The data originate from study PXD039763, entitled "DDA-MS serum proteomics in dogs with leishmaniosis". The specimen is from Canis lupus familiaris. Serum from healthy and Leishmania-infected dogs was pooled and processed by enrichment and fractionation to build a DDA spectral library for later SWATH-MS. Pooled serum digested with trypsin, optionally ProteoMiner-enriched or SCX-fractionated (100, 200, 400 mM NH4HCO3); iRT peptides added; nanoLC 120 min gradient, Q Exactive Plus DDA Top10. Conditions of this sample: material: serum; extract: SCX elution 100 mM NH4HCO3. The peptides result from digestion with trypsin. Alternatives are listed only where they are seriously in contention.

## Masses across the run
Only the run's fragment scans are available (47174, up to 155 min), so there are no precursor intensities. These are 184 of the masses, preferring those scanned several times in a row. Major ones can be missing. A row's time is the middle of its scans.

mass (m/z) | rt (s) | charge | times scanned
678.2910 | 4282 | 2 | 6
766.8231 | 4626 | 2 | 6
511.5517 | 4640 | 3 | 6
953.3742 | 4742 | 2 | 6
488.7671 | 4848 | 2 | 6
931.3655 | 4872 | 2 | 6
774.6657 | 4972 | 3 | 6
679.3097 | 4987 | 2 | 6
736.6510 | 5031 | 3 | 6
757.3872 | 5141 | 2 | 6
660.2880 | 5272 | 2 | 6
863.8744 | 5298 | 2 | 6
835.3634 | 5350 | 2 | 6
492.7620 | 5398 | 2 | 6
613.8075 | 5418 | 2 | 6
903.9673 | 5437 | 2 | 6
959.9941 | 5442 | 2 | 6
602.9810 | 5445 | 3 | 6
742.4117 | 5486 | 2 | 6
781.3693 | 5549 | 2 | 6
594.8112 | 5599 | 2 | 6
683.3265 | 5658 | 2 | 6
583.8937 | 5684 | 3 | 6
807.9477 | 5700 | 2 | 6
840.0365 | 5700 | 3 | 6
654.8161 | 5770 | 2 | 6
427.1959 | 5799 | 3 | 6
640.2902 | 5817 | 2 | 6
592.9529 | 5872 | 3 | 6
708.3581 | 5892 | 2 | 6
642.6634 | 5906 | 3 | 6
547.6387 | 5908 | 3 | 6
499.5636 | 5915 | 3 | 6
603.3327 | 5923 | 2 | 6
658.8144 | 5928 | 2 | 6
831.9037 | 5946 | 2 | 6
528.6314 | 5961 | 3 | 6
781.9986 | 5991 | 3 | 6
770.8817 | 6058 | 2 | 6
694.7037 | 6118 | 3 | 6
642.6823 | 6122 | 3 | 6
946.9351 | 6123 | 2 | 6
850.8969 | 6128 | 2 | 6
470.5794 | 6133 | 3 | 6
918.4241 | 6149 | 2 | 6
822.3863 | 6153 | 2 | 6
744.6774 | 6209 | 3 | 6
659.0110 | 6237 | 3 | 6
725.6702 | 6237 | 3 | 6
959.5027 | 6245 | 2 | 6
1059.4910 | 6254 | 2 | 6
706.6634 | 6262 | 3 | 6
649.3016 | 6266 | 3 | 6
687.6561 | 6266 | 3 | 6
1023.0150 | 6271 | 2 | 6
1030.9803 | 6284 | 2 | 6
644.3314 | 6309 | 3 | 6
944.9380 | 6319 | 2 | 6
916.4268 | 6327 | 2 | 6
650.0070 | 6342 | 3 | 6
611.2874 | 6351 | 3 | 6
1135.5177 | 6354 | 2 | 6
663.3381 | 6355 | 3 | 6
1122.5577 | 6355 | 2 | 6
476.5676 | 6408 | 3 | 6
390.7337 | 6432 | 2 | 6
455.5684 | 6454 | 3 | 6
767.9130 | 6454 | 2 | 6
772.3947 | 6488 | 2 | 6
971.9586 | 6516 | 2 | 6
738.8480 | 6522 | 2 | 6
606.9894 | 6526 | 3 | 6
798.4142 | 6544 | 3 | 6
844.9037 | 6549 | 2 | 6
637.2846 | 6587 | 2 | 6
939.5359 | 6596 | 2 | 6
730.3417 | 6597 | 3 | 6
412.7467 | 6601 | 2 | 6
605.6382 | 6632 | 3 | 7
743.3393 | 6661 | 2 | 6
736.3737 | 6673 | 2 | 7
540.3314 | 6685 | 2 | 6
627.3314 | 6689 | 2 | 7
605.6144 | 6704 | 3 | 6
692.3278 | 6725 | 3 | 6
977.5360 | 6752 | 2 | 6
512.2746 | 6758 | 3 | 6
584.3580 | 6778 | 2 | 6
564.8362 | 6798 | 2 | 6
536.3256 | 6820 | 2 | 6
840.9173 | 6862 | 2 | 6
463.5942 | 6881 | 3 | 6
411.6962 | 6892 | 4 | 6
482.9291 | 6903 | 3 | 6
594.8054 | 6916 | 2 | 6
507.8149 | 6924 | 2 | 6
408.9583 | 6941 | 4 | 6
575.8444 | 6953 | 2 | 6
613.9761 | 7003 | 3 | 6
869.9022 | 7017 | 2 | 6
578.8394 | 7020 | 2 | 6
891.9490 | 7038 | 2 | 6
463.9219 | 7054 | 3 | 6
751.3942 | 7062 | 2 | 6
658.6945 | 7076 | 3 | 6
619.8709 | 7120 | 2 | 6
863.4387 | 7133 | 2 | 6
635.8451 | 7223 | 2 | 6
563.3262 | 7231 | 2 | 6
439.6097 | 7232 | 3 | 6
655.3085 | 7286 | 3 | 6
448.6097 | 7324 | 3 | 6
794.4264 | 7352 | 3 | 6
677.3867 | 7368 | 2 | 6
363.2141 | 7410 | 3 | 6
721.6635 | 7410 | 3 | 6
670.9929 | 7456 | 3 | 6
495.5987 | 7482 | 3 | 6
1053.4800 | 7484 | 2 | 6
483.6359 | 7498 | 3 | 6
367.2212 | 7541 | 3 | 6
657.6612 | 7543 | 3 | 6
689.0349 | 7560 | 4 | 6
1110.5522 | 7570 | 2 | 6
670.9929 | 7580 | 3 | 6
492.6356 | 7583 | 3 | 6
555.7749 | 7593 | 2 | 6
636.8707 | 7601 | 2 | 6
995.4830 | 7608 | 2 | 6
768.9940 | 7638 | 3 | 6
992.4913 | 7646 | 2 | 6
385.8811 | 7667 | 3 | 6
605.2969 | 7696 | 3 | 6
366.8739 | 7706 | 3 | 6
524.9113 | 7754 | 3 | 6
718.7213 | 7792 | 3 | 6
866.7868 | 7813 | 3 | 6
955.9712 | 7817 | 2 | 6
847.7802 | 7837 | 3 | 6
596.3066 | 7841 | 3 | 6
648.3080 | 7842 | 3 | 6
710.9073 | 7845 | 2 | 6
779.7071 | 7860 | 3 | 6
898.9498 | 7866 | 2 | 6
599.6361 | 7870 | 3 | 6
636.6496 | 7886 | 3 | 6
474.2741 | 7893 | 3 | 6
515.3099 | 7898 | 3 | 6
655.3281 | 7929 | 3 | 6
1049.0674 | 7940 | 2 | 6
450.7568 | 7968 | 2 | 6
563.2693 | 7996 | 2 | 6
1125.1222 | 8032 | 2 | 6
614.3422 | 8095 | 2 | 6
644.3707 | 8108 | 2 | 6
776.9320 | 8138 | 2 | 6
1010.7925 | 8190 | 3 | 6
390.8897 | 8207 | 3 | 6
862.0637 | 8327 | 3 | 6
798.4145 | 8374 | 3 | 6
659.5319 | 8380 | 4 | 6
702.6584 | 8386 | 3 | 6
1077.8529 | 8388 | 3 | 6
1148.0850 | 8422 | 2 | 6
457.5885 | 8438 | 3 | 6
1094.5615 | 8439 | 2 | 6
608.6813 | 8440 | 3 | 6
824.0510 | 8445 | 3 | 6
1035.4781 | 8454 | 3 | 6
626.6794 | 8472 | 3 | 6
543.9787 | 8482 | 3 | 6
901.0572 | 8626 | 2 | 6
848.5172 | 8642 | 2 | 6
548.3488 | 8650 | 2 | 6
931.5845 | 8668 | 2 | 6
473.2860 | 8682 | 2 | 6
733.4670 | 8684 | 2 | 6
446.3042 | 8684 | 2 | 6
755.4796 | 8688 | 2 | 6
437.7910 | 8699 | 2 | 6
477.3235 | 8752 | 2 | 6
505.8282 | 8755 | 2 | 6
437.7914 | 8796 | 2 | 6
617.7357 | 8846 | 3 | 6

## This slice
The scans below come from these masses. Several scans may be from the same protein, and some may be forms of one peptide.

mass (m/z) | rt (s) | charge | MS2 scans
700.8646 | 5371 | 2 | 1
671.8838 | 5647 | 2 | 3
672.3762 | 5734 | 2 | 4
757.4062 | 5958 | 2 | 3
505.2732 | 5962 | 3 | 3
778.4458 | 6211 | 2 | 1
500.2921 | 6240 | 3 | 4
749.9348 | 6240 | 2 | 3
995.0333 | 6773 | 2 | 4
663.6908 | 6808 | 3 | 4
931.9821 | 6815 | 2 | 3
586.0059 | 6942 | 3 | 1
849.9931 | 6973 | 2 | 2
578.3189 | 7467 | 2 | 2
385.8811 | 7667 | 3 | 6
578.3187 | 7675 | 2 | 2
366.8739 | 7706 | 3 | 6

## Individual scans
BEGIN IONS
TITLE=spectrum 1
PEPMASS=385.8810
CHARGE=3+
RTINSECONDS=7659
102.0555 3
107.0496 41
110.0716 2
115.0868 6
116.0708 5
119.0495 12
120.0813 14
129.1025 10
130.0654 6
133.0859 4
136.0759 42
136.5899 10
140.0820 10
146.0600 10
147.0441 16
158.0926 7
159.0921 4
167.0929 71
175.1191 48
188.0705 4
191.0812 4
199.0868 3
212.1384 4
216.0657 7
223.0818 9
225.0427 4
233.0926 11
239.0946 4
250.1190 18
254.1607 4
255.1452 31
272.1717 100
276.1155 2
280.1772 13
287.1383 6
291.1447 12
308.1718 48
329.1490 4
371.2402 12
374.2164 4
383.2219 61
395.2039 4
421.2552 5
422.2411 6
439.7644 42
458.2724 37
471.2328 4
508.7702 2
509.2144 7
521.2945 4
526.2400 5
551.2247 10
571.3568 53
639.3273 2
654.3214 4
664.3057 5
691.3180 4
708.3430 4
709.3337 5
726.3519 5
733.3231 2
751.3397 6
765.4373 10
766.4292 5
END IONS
Fragment assignments: 175.1191 is y1 +R; 272.1717 is y2 +P; 136.5899 is y2++; 371.2402 is y3 +V; 458.2724 is y4 +S; 571.3568 is y5 +L; 765.4373 is y6 +H[+57.0215]; 383.2219 is y6++; 439.7644 is y7++ +L; 521.2945 is y8++ +Y; 158.0926 is y1-NH3; 254.1607 is y2-H2O; 255.1452 is y2-NH3; 374.2164 is y6-H2O++; 250.1190 is a2; 280.1772 is int(LH[+57.0215]-CO); 308.1718 is int(LH[+57.0215]); 395.2039 is int(H[+57.0215]LS); 421.2552 is int(LH[+57.0215]L); 471.2328 is int(YLH[+57.0215]); 110.0716 is Imm-H; 136.0759 is Imm-Y
Proposed peptides:
1. NYLH[+57.0215]LSVPR (90%)
From: Complement C3 (C3, A0A8C0NYP3)

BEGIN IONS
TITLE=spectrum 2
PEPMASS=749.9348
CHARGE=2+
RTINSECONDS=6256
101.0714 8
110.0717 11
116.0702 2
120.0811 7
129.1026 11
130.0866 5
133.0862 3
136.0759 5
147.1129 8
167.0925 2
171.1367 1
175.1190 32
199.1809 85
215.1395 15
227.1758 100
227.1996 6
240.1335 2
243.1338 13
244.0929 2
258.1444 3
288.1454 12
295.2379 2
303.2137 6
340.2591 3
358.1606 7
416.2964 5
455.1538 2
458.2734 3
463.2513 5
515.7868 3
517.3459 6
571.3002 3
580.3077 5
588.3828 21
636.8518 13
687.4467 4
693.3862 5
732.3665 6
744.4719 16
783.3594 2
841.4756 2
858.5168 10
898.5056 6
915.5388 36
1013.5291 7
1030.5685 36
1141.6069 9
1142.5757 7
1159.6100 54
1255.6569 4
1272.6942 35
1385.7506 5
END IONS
Fragment assignments: 175.1190 is y1 +R; 303.2137 is y2 +K; 416.2964 is y3 +L; 517.3459 is y4 +T; 588.3828 is y5 +A; 687.4467 is y6 +V; 744.4719 is y7 +G; 858.5168 is y8 +N; 915.5388 is y9 +G; 458.2734 is y9++; 1030.5685 is y10 +D; 515.7868 is y10++; 1159.6100 is y11 +E; 580.3077 is y11++; 1272.6942 is y12 +I; 636.8518 is y12++; 693.3862 is y13++ +L; 227.1758 is b2 +IL; 340.2591 is b3 +I; 898.5056 is y9-NH3; 1013.5291 is y10-NH3; 1141.6069 is y11-H2O; 1142.5757 is y11-NH3; 571.3002 is y11-H2O++; 1255.6569 is y12-NH3; 199.1809 is a2; 215.1395 is int(TL); 243.1338 is int(IE); 358.1606 is int(IED)
Proposed peptides:
1. ILIEDGNGVATLKR (99%)
From: Complement C3 (C3, A0A8C0NYP3)

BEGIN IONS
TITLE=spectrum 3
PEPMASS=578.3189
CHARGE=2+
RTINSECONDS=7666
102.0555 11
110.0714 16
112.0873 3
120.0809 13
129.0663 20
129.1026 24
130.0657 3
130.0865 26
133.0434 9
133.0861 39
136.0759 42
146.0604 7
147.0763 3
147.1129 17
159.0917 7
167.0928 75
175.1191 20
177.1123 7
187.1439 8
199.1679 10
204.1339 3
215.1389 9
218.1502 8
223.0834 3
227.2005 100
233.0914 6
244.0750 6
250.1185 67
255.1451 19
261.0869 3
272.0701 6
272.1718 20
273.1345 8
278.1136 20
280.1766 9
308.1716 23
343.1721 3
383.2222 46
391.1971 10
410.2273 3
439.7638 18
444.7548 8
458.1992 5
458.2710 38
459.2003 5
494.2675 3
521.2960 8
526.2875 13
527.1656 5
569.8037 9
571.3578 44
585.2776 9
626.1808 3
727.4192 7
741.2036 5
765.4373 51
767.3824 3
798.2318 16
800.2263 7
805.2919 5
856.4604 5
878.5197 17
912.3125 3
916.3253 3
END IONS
The same neutral mass as scan 1, at another charge and at about the same time. The peaks in common include that scan's y1, y2, y4, y5, y6, y6++, y7++ and y8++.
Fragment assignments: 175.1191 is y1 +R; 272.1718 is y2 +P; 458.2710 is y4 +SV; 571.3578 is y5 +L; 765.4373 is y6 +H[+57.0215]; 383.2222 is y6++; 878.5197 is y7 +L; 439.7638 is y7++; 521.2960 is y8++ +Y; 278.1136 is b2 +NY; 391.1971 is b3 +L; 585.2776 is b4 +H[+57.0215]; 255.1451 is y2-NH3; 261.0869 is b2-NH3; 767.3824 is b6-H2O; 250.1185 is a2; 569.8037 is precursor-NH3++; 280.1766 is int(LH[+57.0215]-CO); 308.1716 is int(LH[+57.0215]); 110.0714 is Imm-H; 112.0873 is Imm-R-NH3; 136.0759 is Imm-Y
Proposed peptides:
1. NYLH[+57.0215]LSVPR (90%)
From: Complement C3 (C3, A0A8C0NYP3)

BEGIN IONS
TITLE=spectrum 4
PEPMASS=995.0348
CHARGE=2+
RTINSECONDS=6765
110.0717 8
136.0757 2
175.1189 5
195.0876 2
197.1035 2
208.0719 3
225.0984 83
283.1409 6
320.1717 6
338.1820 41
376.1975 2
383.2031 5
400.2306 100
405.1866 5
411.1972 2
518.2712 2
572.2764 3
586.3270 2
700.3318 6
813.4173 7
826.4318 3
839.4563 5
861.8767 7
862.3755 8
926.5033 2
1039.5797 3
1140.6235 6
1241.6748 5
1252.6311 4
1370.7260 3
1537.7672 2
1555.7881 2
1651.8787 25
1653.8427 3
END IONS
Fragment assignments: 175.1189 is y1 +R; 400.2306 is y4 +PGA; 572.2764 is y6 +GD; 700.3318 is y7 +Q; 813.4173 is y8 +I; 926.5033 is y9 +I; 1039.5797 is y10 +L; 1140.6235 is y11 +T; 1241.6748 is y12 +T; 1651.8787 is y16; 826.4318 is y16++; 225.0984 is b2 +SH; 338.1820 is b3 +L; 383.2031 is y4-NH3; 1537.7672 is y15-NH3; 320.1717 is b3-H2O; 197.1035 is a2; 283.1409 is int(PGQ); 411.1972 is int(PGQQ); 110.0717 is Imm-H
Proposed peptides:
1. SHLPGQQTTLIIQGDPGAR (99%)
From: Complement C3 (C3, A0A8C0NYP3)

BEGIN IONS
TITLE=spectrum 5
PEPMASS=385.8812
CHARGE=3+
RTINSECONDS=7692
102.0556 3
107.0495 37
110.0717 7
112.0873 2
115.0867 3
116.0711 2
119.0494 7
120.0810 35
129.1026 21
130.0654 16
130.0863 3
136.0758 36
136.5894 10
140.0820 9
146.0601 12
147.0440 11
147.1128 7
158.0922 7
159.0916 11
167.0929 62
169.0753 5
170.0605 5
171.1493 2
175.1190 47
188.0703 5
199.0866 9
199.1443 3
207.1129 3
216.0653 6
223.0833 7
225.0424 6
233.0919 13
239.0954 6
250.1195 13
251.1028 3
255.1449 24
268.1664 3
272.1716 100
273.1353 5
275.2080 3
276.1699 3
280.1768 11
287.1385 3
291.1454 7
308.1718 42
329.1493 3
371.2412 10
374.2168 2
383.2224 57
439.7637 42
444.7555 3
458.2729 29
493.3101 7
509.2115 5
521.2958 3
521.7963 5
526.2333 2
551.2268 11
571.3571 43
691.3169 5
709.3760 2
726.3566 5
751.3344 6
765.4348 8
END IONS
The same precursor as scan 1. The peaks in common include scan 1's y2++, y3, y4, y5, y6, y6++, y7++ and y8++.
Fragment assignments: 175.1190 is y1 +R; 272.1716 is y2 +P; 136.5894 is y2++; 371.2412 is y3 +V; 458.2729 is y4 +S; 571.3571 is y5 +L; 765.4348 is y6 +H[+57.0215]; 383.2224 is y6++; 439.7637 is y7++ +L; 521.2958 is y8++ +Y; 158.0922 is y1-NH3; 255.1449 is y2-NH3; 374.2168 is y6-H2O++; 250.1195 is a2; 280.1768 is int(LH[+57.0215]-CO); 308.1718 is int(LH[+57.0215]); 110.0717 is Imm-H; 112.0873 is Imm-R-NH3; 136.0758 is Imm-Y
Proposed peptides:
1. NYLH[+57.0215]LSVPR (90%)
From: Complement C3 (C3, A0A8C0NYP3)

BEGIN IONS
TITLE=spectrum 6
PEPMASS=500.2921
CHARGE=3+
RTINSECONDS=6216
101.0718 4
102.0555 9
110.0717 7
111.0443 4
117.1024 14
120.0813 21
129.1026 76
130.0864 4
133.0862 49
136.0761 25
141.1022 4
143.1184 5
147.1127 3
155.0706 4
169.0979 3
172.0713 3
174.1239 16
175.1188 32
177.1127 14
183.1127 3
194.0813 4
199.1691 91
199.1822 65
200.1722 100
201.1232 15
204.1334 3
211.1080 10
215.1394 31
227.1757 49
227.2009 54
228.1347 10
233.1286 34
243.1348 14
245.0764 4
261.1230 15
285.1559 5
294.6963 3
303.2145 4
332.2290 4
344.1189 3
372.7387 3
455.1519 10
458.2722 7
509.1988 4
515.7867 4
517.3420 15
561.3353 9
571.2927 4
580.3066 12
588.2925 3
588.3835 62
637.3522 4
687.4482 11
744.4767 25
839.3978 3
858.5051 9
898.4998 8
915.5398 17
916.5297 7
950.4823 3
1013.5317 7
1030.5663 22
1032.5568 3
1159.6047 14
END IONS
Same neutral mass as scan 2, in a different charge state. Shared peaks include scan 2's y7, y8, y9, y9++, y10, y10++, y11 and y11++.
Fragment assignments: 175.1188 is y1 +R; 303.2145 is y2 +K; 517.3420 is y4 +TL; 588.3835 is y5 +A; 294.6963 is y5++; 687.4482 is y6 +V; 744.4767 is y7 +G; 372.7387 is y7++; 858.5051 is y8 +N; 915.5398 is y9 +G; 458.2722 is y9++; 1030.5663 is y10 +D; 515.7867 is y10++; 1159.6047 is y11 +E; 580.3066 is y11++; 227.1757 is b2 +IL; 898.4998 is y9-NH3; 1013.5317 is y10-NH3; 199.1822 is a2; 228.1347 is int(GVA); 344.1189 is int(DGNG); 102.0555 is Imm-E
Proposed peptides:
1. ILIEDGNGVATLKR (99%)
From: Complement C3 (C3, A0A8C0NYP3)

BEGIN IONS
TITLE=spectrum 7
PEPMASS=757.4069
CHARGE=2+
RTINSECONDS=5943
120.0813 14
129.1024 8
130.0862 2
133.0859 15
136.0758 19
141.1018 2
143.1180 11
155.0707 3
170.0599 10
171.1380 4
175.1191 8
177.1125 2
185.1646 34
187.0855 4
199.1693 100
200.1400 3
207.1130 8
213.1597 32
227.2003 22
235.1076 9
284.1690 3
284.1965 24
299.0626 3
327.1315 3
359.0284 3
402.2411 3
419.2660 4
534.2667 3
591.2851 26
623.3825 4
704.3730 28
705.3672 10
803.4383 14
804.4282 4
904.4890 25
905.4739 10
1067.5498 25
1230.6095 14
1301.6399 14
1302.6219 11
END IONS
Fragment assignments: 175.1191 is y1 +R; 534.2667 is y5; 591.2851 is y6 +G; 704.3730 is y7 +I; 803.4383 is y8 +V; 904.4890 is y9 +T; 1067.5498 is y10 +Y; 1230.6095 is y11 +Y; 1301.6399 is y12 +A; 213.1597 is b2 +LV; 284.1965 is b3 +A; 185.1646 is a2; 207.1130 is int(AY-CO); 235.1076 is int(AY); 327.1315 is int(YY); 136.0758 is Imm-Y
Proposed peptides:
1. LVAYYTVIGSSGQR (99%)
From: Complement C3 (C3, A0A8C0NYP3)

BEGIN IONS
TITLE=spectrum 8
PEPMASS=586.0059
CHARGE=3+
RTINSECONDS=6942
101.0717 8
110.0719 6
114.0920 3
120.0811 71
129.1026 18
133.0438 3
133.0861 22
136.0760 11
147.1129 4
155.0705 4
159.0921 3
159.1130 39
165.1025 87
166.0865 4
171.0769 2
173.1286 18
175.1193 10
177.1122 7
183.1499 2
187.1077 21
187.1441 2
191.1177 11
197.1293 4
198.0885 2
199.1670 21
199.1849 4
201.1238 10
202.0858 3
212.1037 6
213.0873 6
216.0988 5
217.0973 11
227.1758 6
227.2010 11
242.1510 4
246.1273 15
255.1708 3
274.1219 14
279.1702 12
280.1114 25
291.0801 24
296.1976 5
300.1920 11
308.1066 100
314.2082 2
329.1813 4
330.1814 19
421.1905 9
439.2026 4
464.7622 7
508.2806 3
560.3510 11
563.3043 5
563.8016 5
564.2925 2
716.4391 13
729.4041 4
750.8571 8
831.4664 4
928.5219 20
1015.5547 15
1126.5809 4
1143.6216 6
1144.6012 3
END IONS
Fragment assignments: 175.1193 is y1 +R; 560.3510 is y4 +TVK[+57.0215]; 716.4391 is y6 +GV; 831.4664 is y7 +D; 928.5219 is y8 +P; 464.7622 is y8++; 1015.5547 is y9 +S; 508.2806 is y9++; 1143.6216 is y10 +Q; 187.1077 is b2 +SV; 300.1920 is b3 +I; 1126.5809 is y10-NH3; 563.3043 is y10-H2O++; 563.8016 is y10-NH3++; 159.1130 is a2; 296.1976 is int(IIS-H2O); 314.2082 is int(IIS); 329.1813 is int(SIQ); 101.0717 is Imm-Q
Proposed peptides:
1. SVIISIQSPDGVTVK[+57.0215]R (70%)
2. none of these (30%)
From: Complement C3 (C3, A0A8C0NYP3), if the peptide is right

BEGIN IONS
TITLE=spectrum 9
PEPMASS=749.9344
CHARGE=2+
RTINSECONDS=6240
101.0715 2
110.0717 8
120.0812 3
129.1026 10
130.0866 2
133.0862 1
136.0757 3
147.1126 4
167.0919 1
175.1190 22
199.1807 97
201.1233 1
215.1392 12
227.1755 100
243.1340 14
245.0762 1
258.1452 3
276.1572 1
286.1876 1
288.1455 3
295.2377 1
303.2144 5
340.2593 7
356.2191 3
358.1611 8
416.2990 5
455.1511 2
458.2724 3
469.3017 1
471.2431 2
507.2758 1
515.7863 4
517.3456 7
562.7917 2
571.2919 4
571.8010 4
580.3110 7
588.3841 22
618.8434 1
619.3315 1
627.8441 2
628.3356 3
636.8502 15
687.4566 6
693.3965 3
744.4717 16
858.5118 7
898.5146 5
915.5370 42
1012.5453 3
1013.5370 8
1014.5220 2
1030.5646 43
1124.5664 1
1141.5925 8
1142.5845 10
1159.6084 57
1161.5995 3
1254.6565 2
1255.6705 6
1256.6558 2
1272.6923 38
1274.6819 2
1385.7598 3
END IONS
Same neutral mass as scan 6, at another charge and at about the same time. Recurring here: that scan's y7, y8, y9, y9++, y10, y10++, y11 and y11++.
Fragment assignments: 175.1190 is y1 +R; 303.2144 is y2 +K; 416.2990 is y3 +L; 517.3456 is y4 +T; 588.3841 is y5 +A; 687.4566 is y6 +V; 744.4717 is y7 +G; 858.5118 is y8 +N; 915.5370 is y9 +G; 458.2724 is y9++; 1030.5646 is y10 +D; 515.7863 is y10++; 1159.6084 is y11 +E; 580.3110 is y11++; 1272.6923 is y12 +I; 636.8502 is y12++; 693.3965 is y13++ +L; 227.1755 is b2 +IL; 340.2593 is b3 +I; 469.3017 is b4 +E; 286.1876 is y2-NH3; 898.5146 is y9-NH3; 1012.5453 is y10-H2O; 1013.5370 is y10-NH3; 507.2758 is y10-NH3++; 1141.5925 is y11-H2O; 1142.5845 is y11-NH3; 1255.6705 is y12-NH3; 627.8441 is y12-H2O++; 628.3356 is y12-NH3++; 199.1807 is a2; 215.1392 is int(TL); 243.1340 is int(IE); 245.0762 is int(ED); 356.2191 is int(LIE); 358.1611 is int(IED); 471.2431 is int(LIED)
Proposed peptides:
1. ILIEDGNGVATLKR (99%)
From: Complement C3 (C3, A0A8C0NYP3)

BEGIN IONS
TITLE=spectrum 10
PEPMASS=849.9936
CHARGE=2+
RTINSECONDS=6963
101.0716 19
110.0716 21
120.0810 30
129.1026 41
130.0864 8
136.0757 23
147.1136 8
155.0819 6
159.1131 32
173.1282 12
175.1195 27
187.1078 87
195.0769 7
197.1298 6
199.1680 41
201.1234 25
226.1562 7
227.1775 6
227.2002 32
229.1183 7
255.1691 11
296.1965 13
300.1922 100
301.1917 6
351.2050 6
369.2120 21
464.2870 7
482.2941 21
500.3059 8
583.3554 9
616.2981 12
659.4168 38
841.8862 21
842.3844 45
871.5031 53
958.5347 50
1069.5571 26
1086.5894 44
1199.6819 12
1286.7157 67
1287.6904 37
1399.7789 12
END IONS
Fragment assignments: 175.1195 is y1 +R; 659.4168 is y6; 871.5031 is y8 +PD; 958.5347 is y9 +S; 1086.5894 is y10 +Q; 1199.6819 is y11 +I; 1286.7157 is y12 +S; 1399.7789 is y13 +I; 187.1078 is b2 +SV; 300.1922 is b3 +I; 500.3059 is b5 +IS; 1069.5571 is y10-NH3; 482.2941 is b5-H2O; 159.1131 is a2; 173.1282 is int(IS-CO); 201.1234 is int(IS); 227.1775 is int(II); 101.0716 is Imm-Q
Proposed peptides:
1. SVIISIQSPDGVTVKR (99%)
From: Complement C3 (C3, A0A8C0NYP3)

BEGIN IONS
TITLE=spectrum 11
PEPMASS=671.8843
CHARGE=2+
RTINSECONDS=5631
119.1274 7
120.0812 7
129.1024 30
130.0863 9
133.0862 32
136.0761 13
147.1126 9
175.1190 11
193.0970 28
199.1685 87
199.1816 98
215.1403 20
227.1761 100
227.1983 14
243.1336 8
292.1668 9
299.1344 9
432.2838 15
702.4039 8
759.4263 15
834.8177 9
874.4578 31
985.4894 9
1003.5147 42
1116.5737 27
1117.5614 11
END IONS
Relative to scan 9, this peptide measures about 156.10 Da lighter. Shared peaks include that scan's b2. Shifted by that mass: scan 9's y2 to 147.1126 (y1 here), y5 to 432.2838 (y4 here), y8 to 702.4039 (y7 here), y9 to 759.4263 (y8 here), y10 to 874.4578 (y9 here).
Fragment assignments: 147.1126 is y1 +K; 432.2838 is y4 +ATL; 702.4039 is y7 +NGV; 759.4263 is y8 +G; 874.4578 is y9 +D; 1003.5147 is y10 +E; 1116.5737 is y11 +I; 227.1761 is b2 +IL; 129.1024 is y1-H2O; 130.0863 is y1-NH3; 985.4894 is y10-H2O; 199.1816 is a2; 215.1403 is int(TL); 243.1336 is int(IE)
Proposed peptides:
1. ILIEDGNGVATLK (99%)
From: Complement C3 (C3, A0A8C0NYP3)

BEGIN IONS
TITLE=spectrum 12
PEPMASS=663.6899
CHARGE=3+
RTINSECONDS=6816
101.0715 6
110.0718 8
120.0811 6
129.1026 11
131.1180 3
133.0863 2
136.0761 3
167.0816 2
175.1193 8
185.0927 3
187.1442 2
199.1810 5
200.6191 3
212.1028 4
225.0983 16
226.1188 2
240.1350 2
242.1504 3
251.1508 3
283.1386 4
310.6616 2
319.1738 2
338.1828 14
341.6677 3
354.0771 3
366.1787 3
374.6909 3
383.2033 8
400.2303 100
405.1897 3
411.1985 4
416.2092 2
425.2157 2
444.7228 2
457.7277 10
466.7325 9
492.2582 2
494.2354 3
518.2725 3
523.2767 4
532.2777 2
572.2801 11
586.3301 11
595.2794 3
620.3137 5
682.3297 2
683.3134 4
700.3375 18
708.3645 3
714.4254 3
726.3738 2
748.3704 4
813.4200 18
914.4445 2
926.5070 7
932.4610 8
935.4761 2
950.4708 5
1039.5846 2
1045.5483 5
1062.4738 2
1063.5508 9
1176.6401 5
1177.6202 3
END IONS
The same neutral mass as scan 4, in a different charge state. Recurring here: that scan's b3, y1, y4, y6, y7, y8, y9 and y10.
Fragment assignments: 175.1193 is y1 +R; 400.2303 is y4 +PGA; 200.6191 is y4++; 572.2801 is y6 +GD; 700.3375 is y7 +Q; 813.4200 is y8 +I; 926.5070 is y9 +I; 1039.5846 is y10 +L; 225.0983 is b2 +SH; 338.1828 is b3 +L; 492.2582 is b5 +PG; 620.3137 is b6 +Q; 310.6616 is b6++; 748.3704 is b7 +Q; 374.6909 is b7++; 425.2157 is b8++ +T; 950.4708 is b9 +T; 1063.5508 is b10 +L; 532.2777 is b10++; 1176.6401 is b11 +I; 383.2033 is y4-NH3; 682.3297 is y7-H2O; 683.3134 is y7-NH3; 341.6677 is y7-H2O++; 366.1787 is b7-NH3++; 416.2092 is b8-H2O++; 932.4610 is b9-H2O; 466.7325 is b9-H2O++; 1045.5483 is b10-H2O; 523.2767 is b10-H2O++; 226.1188 is int(PGA); 242.1504 is int(IQ); 251.1508 is int(HL); 283.1386 is int(PGQ); 411.1985 is int(PGQQ); 101.0715 is Imm-Q; 110.0718 is Imm-H
Proposed peptides:
1. SHLPGQQTTLIIQGDPGAR (99%)
From: Complement C3 (C3, A0A8C0NYP3)

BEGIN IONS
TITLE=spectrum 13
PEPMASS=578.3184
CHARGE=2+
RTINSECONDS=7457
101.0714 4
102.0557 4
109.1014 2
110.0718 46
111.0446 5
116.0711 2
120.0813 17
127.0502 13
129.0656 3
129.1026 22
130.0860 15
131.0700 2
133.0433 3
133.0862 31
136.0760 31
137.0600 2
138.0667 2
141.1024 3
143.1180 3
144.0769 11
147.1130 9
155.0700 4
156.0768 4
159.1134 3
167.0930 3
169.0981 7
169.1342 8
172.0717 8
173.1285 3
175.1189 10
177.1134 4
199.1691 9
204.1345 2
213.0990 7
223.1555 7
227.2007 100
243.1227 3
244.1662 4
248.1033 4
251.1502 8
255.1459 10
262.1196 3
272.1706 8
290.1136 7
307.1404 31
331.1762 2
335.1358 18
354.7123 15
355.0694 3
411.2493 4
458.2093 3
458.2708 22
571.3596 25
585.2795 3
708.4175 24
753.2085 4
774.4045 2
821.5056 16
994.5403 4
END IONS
The same neutral mass as scan 5, at another charge, but 4 min earlier. A modification may sit on another residue here, which would move the fragments between the two sites. Recurring here: scan 5's y1, y2, y4 and y5.
Fragment assignments: 175.1189 is y1 +R; 272.1706 is y2 +P; 458.2708 is y4 +SV; 571.3596 is y5 +L; 708.4175 is y6 +H; 354.7123 is y6++; 821.5056 is y7 +L; 411.2493 is y7++; 172.0717 is b1 +[+57.0215]-N; 335.1358 is b2 +Y; 585.2795 is b4 +LH; 255.1459 is y2-NH3; 144.0769 is a1; 307.1404 is a2; 223.1555 is int(LH-CO); 251.1502 is int(LH); 110.0718 is Imm-H; 136.0760 is Imm-Y
Proposed peptides:
1. [+57.0215]-NYLHLSVPR (90%)
From: Complement C3 (C3, A0A8C0NYP3)

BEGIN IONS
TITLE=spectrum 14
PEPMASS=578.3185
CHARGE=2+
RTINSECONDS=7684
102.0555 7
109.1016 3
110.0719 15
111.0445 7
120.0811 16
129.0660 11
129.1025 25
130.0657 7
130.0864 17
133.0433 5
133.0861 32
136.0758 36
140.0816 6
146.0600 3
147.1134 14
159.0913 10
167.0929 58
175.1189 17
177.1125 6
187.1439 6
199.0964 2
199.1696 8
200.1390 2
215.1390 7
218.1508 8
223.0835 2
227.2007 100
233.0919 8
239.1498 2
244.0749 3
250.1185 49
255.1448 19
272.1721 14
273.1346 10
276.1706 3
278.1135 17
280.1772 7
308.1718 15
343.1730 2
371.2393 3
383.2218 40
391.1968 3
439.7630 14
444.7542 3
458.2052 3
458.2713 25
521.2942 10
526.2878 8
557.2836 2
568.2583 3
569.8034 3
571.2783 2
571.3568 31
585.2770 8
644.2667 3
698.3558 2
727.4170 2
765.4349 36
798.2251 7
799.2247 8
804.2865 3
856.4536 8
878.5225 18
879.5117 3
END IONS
Same precursor as scan 13, but 4 min later. A modification may sit on another residue here, which would move the fragments between the two sites. Shared peaks include scan 13's b4, y1, y2, y4 and y5.
Fragment assignments: 175.1189 is y1 +R; 272.1721 is y2 +P; 371.2393 is y3 +V; 458.2713 is y4 +S; 571.3568 is y5 +L; 765.4349 is y6 +H[+57.0215]; 383.2218 is y6++; 878.5225 is y7 +L; 439.7630 is y7++; 521.2942 is y8++ +Y; 278.1135 is b2 +NY; 391.1968 is b3 +L; 585.2770 is b4 +H[+57.0215]; 698.3558 is b5 +L; 255.1448 is y2-NH3; 250.1185 is a2; 557.2836 is a4; 569.8034 is precursor-NH3++; 280.1772 is int(LH[+57.0215]-CO); 308.1718 is int(LH[+57.0215]); 110.0719 is Imm-H; 136.0758 is Imm-Y
Proposed peptides:
1. NYLH[+57.0215]LSVPR (90%)
From: Complement C3 (C3, A0A8C0NYP3)

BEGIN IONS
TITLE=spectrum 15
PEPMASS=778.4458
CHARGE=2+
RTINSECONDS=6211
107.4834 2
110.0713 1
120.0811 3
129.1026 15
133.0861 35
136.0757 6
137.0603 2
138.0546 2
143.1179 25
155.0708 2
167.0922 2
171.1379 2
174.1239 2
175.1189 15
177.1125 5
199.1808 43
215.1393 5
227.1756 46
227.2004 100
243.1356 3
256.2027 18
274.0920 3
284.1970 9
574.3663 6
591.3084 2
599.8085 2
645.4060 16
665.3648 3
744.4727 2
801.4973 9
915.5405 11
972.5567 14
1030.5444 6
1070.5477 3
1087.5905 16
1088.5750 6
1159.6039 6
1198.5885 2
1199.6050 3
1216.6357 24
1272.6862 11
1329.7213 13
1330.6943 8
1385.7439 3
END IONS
Against scan 2, the neutral mass is about 57.02 Da heavier. The peaks in common include scan 2's b2 and y1. Moved by the same mass: that scan's y4 to 574.3663, y5 to 645.4060, y6 to 744.4727, y7 to 801.4973, y8 to 915.5405.
Fragment assignments: 175.1189 is y1 +R; 574.3663 is y4 +TLK[+57.0215]; 645.4060 is y5 +A; 744.4727 is y6 +V; 801.4973 is y7 +G; 915.5405 is y8 +N; 972.5567 is y9 +G; 1087.5905 is y10 +D; 1216.6357 is y11 +E; 1329.7213 is y12 +I; 665.3648 is y12++; 227.1756 is b2 +IL; 1070.5477 is y10-NH3; 1199.6050 is y11-NH3; 599.8085 is y11-H2O++; 199.1808 is a2; 215.1393 is int(TL); 243.1356 is int(IE)
Proposed peptides:
1. ILIEDGNGVATLK[+57.0215]R (70%)
2. none of these (30%)
From: Complement C3 (C3, A0A8C0NYP3), if the peptide is right

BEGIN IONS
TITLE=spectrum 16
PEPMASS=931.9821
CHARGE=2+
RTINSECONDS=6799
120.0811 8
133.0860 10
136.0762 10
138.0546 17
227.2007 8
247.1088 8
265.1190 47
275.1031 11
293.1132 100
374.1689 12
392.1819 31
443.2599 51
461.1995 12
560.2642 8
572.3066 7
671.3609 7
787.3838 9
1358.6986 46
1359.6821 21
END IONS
Fragment assignments: 443.2599 is y4; 572.3066 is y5 +E; 671.3609 is y6 +V; 1358.6986 is y12; 293.1132 is b2 +EY; 392.1819 is b3 +V; 275.1031 is b2-H2O; 374.1689 is b3-H2O; 265.1190 is a2; 461.1995 is int(PSFE); 120.0811 is Imm-F; 136.0762 is Imm-Y
Proposed peptides:
1. EYVLPSFEVQVEPAQK (90%)
From: Complement C3 (C3, A0A8C0NYP3)

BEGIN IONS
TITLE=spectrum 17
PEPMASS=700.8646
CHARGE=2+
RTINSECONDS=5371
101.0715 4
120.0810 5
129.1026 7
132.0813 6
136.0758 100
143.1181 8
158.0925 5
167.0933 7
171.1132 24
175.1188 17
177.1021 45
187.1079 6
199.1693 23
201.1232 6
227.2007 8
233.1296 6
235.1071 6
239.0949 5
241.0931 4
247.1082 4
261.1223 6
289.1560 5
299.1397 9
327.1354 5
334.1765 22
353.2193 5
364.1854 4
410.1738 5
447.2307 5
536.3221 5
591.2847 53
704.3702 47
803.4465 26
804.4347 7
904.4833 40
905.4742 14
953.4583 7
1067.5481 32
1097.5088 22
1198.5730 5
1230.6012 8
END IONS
Compared with scan 7, the neutral mass is about 113.08 Da lighter. Shared peaks include scan 7's y1, y6, y7, y9, y10 and y11. Moved by the same mass: that scan's b3 to 171.1132 (b2 here).
Fragment assignments: 175.1188 is y1 +R; 447.2307 is y4 +SGQ; 591.2847 is y6 +GS; 704.3702 is y7 +I; 904.4833 is y9 +TV; 1067.5481 is y10 +Y; 1230.6012 is y11 +Y; 171.1132 is b2 +VA; 334.1765 is b3 +Y; 158.0925 is y1-NH3; 143.1181 is a2; 201.1232 is int(TV); 235.1071 is int(AY); 299.1397 is int(YY-CO); 327.1354 is int(YY); 364.1854 is int(YTV); 101.0715 is Imm-Q; 136.0758 is Imm-Y
Proposed peptides:
1. VAYYTVIGSSGQR (99%)
From: Complement C3 (C3, A0A8C0NYP3)

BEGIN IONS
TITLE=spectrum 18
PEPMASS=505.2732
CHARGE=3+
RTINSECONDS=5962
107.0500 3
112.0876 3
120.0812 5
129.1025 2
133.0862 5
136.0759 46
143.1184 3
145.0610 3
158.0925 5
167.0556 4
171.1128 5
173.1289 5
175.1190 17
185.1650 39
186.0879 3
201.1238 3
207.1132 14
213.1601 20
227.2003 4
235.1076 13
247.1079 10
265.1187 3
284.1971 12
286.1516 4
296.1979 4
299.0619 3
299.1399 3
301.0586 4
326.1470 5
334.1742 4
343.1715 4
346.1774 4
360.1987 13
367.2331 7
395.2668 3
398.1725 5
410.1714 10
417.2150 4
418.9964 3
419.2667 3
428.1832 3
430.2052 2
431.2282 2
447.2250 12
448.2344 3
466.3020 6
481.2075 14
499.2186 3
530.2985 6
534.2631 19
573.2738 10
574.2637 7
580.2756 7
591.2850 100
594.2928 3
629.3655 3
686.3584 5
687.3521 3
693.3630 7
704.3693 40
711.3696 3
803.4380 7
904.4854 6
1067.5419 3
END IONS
Same neutral mass as scan 7, in a different charge state and at about the same time. The peaks in common include that scan's b3, y1, y5, y6, y7, y8, y9 and y10.
Fragment assignments: 175.1190 is y1 +R; 360.1987 is y3 +GQ; 534.2631 is y5 +SS; 591.2850 is y6 +G; 704.3693 is y7 +I; 803.4380 is y8 +V; 904.4854 is y9 +T; 1067.5419 is y10 +Y; 213.1601 is b2 +LV; 284.1971 is b3 +A; 711.3696 is b6 +YYT; 158.0925 is y1-NH3; 286.1516 is y2-NH3; 343.1715 is y3-NH3; 430.2052 is y4-NH3; 573.2738 is y6-H2O; 574.2637 is y6-NH3; 686.3584 is y7-H2O; 693.3630 is b6-H2O; 185.1650 is a2; 143.1184 is int(VA-CO); 145.0610 is int(GS); 171.1128 is int(VA); 173.1289 is int(TV-CO); 186.0879 is int(GQ); 201.1238 is int(TV); 207.1132 is int(AY-CO); 235.1076 is int(AY); 247.1079 is int(YT-H2O); 265.1187 is int(YT); 334.1742 is int(VAY); 398.1725 is int(AYY); 410.1714 is int(YYT-H2O); 428.1832 is int(YYT); 499.2186 is int(AYYT); 112.0876 is Imm-R-NH3; 136.0759 is Imm-Y
Proposed peptides:
1. LVAYYTVIGSSGQR (99%)
From: Complement C3 (C3, A0A8C0NYP3)

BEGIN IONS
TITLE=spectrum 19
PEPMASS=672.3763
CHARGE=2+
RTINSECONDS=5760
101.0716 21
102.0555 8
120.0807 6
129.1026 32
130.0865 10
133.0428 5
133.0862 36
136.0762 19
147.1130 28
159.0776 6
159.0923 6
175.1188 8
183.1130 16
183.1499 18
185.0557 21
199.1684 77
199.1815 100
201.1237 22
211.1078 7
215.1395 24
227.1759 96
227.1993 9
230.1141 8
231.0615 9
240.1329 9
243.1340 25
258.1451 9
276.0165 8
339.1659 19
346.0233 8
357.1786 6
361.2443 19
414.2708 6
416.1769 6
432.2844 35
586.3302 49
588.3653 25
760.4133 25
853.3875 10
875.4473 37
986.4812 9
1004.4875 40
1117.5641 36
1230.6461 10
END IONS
Relative to scan 11, the neutral mass is about 0.98 Da heavier. Shared peaks include scan 11's b2, y1 and y4. Moved by the same mass: that scan's y8 to 760.4133, y9 to 875.4473, y10 to 1004.4875, y11 to 1117.5641.
Fragment assignments: 147.1130 is y1 +K; 361.2443 is y3 +TL; 432.2844 is y4 +A; 588.3653 is y6 +GV; 760.4133 is y8 +GN[+0.9840]; 875.4473 is y9 +D; 1004.4875 is y10 +E; 1117.5641 is y11 +I; 1230.6461 is y12 +L; 227.1759 is b2 +IL; 129.1026 is y1-H2O; 130.0865 is y1-NH3; 414.2708 is y4-H2O; 986.4812 is y10-H2O; 199.1815 is a2; 215.1395 is int(TL); 243.1340 is int(IE); 102.0555 is Imm-E
Proposed peptides:
1. ILIEDGN[+0.9840]GVATLK (95%)
From: Complement C3 (C3, A0A8C0NYP3)

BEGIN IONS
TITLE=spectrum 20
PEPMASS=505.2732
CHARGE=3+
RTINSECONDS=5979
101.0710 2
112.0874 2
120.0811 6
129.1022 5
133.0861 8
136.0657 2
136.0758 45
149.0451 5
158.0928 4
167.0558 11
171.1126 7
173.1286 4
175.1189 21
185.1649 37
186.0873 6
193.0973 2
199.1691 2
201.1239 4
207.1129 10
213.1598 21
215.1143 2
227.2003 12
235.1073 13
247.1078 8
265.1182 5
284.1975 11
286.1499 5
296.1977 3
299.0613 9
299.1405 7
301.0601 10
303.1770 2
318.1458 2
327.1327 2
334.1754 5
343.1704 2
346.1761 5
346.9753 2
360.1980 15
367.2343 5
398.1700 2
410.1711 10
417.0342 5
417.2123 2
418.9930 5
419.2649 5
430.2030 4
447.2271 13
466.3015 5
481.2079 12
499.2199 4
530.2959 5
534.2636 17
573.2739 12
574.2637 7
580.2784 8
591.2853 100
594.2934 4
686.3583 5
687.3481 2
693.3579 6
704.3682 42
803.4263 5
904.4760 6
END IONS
Same precursor as scan 18 and at about the same time. Shared peaks include scan 18's b3, y1, y3, y5, y6, y7, y8 and y9.
Fragment assignments: 175.1189 is y1 +R; 303.1770 is y2 +Q; 360.1980 is y3 +G; 447.2271 is y4 +S; 534.2636 is y5 +S; 591.2853 is y6 +G; 704.3682 is y7 +I; 803.4263 is y8 +V; 904.4760 is y9 +T; 213.1598 is b2 +LV; 284.1975 is b3 +A; 158.0928 is y1-NH3; 286.1499 is y2-NH3; 343.1704 is y3-NH3; 430.2030 is y4-NH3; 215.1143 is y4-H2O++; 573.2739 is y6-H2O; 574.2637 is y6-NH3; 686.3583 is y7-H2O; 687.3481 is y7-NH3; 693.3579 is b6-H2O; 185.1649 is a2; 171.1126 is int(VA); 173.1286 is int(TV-CO); 186.0873 is int(GQ); 201.1239 is int(TV); 207.1129 is int(AY-CO); 235.1073 is int(AY); 247.1078 is int(YT-H2O); 265.1182 is int(YT); 299.1405 is int(YY-CO); 327.1327 is int(YY); 334.1754 is int(VAY); 398.1700 is int(AYY); 499.2199 is int(AYYT); 101.0710 is Imm-Q; 112.0874 is Imm-R-NH3; 136.0758 is Imm-Y
Proposed peptides:
1. LVAYYTVIGSSGQR (99%)
From: Complement C3 (C3, A0A8C0NYP3)

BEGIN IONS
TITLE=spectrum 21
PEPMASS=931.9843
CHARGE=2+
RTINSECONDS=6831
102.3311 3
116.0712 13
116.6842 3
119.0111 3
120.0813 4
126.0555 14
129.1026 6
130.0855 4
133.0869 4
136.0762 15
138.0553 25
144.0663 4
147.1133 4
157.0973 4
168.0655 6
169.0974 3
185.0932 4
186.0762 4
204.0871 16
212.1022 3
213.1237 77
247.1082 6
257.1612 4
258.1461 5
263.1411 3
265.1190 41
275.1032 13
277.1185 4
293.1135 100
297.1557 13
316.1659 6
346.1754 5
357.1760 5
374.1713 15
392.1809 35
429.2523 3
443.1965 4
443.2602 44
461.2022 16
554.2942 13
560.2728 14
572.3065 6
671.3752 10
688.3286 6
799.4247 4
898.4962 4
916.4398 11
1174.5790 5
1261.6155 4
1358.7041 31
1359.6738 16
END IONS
Same precursor as scan 16. The peaks in common include that scan's b2, b3, y4, y5, y6 and y12.
Fragment assignments: 147.1133 is y1 +K; 443.2602 is y4 +PAQ; 572.3065 is y5 +E; 671.3752 is y6 +V; 799.4247 is y7 +Q; 898.4962 is y8 +V; 1358.7041 is y12; 293.1135 is b2 +EY; 392.1809 is b3 +V; 129.1026 is y1-H2O; 130.0855 is y1-NH3; 257.1612 is y2-H2O; 258.1461 is y2-NH3; 554.2942 is y5-H2O; 275.1032 is b2-H2O; 374.1713 is b3-H2O; 1174.5790 is b10-H2O; 265.1190 is a2; 157.0973 is int(PS-CO); 169.0974 is int(PA); 185.0932 is int(PS); 263.1411 is int(YV); 277.1185 is int(FE); 297.1557 is int(PAQ); 357.1760 is int(EVQ); 461.2022 is int(PSFE); 560.2728 is int(PSFEV); 688.3286 is int(PSFEVQ); 120.0813 is Imm-F; 136.0762 is Imm-Y
Proposed peptides:
1. EYVLPSFEVQVEPAQK (99%)
From: Complement C3 (C3, A0A8C0NYP3)

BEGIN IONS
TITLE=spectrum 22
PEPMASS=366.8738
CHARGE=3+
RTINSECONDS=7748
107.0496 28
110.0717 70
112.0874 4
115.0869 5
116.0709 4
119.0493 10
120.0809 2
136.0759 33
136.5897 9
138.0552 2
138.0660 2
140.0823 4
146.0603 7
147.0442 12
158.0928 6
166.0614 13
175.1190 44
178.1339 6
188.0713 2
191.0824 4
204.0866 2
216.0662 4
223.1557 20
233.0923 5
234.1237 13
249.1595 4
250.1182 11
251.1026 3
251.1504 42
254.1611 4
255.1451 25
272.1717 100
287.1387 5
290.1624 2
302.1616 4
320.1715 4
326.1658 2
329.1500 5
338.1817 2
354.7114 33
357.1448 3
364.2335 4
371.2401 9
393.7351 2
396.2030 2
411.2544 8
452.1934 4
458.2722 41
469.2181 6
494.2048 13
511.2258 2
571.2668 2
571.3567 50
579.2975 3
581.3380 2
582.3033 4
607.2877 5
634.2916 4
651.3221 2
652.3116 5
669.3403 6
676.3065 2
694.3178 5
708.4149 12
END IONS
Against scan 1, the neutral mass is about 57.02 Da lighter. The peaks in common include scan 1's y1, y2, y2++, y3, y4 and y5. Moved by the same mass, divided by the ion's charge: that scan's y6 to 708.4149, y6++ to 354.7114, y7++ to 411.2544.
Fragment assignments: 175.1190 is y1 +R; 272.1717 is y2 +P; 136.5897 is y2++; 371.2401 is y3 +V; 458.2722 is y4 +S; 571.3567 is y5 +L; 708.4149 is y6 +H; 354.7114 is y6++; 411.2544 is y7++ +L; 158.0928 is y1-NH3; 254.1611 is y2-H2O; 255.1451 is y2-NH3; 511.2258 is b4-NH3; 250.1182 is a2; 223.1557 is int(LH-CO); 251.1504 is int(LH); 320.1715 is int(HLS-H2O); 338.1817 is int(HLS); 364.2335 is int(LHL); 110.0717 is Imm-H; 112.0874 is Imm-R-NH3; 136.0759 is Imm-Y
Proposed peptides:
1. NYLHLSVPR (99%)
From: Complement C3 (C3, A0A8C0NYP3)

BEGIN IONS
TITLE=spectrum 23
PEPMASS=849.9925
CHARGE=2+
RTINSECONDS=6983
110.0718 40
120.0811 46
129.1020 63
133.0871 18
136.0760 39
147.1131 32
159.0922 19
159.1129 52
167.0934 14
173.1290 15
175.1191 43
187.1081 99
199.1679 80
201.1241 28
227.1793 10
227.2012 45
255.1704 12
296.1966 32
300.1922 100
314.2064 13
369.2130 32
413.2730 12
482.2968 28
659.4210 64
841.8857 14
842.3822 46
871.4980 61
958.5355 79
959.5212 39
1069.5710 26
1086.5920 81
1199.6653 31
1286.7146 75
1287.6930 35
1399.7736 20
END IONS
Same precursor as scan 10 and at about the same time. The peaks in common include scan 10's y1, y6, y8, y9, y10, y11, y12 and y13.
Fragment assignments: 175.1191 is y1 +R; 659.4210 is y6; 871.4980 is y8 +PD; 958.5355 is y9 +S; 1086.5920 is y10 +Q; 1199.6653 is y11 +I; 1286.7146 is y12 +S; 1399.7736 is y13 +I; 187.1081 is b2 +SV; 300.1922 is b3 +I; 413.2730 is b4 +I; 1069.5710 is y10-NH3; 482.2968 is b5-H2O; 159.1129 is a2; 173.1290 is int(IS-CO); 201.1241 is int(IS); 296.1966 is int(IIS-H2O); 314.2064 is int(IIS)
Proposed peptides:
1. SVIISIQSPDGVTVKR (99%)
From: Complement C3 (C3, A0A8C0NYP3)

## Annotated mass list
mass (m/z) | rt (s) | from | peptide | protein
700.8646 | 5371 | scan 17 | VAYYTVIGSSGQR | Complement C3 (A0A8C0NYP3)
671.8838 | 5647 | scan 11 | ILIEDGNGVATLK | Complement C3 (A0A8C0NYP3)
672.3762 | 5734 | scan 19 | ILIEDGN[+0.9840]GVATLK | Complement C3 (A0A8C0NYP3)
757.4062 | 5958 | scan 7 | LVAYYTVIGSSGQR | Complement C3 (A0A8C0NYP3)
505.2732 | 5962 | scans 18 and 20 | LVAYYTVIGSSGQR | Complement C3 (A0A8C0NYP3)
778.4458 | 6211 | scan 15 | ILIEDGNGVATLK[+57.0215]R (uncertain) | Complement C3 (A0A8C0NYP3), if the peptide is right
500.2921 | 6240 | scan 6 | ILIEDGNGVATLKR | Complement C3 (A0A8C0NYP3)
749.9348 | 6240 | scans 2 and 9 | ILIEDGNGVATLKR | Complement C3 (A0A8C0NYP3)
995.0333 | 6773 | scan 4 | SHLPGQQTTLIIQGDPGAR | Complement C3 (A0A8C0NYP3)
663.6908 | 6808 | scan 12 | SHLPGQQTTLIIQGDPGAR | Complement C3 (A0A8C0NYP3)
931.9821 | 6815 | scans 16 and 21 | EYVLPSFEVQVEPAQK | Complement C3 (A0A8C0NYP3)
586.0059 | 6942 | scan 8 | SVIISIQSPDGVTVK[+57.0215]R (uncertain) | Complement C3 (A0A8C0NYP3), if the peptide is right
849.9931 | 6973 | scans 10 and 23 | SVIISIQSPDGVTVKR | Complement C3 (A0A8C0NYP3)
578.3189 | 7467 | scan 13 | [+57.0215]-NYLHLSVPR | Complement C3 (A0A8C0NYP3)
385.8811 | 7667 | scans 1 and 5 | NYLH[+57.0215]LSVPR | Complement C3 (A0A8C0NYP3)
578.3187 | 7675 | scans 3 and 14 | NYLH[+57.0215]LSVPR | Complement C3 (A0A8C0NYP3)
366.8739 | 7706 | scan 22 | NYLHLSVPR | Complement C3 (A0A8C0NYP3)

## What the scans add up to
- Scans 1, 2, 3, 4, 5, 6, 7, 9, 10, 11, 12, 13, 14, 16, 17, 18, 19, 20, 21, 22 and 23: 8 peptides of Complement C3 (C3, A0A8C0NYP3). These scans cover residues 211-226, 275-290, 340-353, 502-510, 579-592 and 622-640 of its 1713 residues. Scans 8 and 15 may belong here too.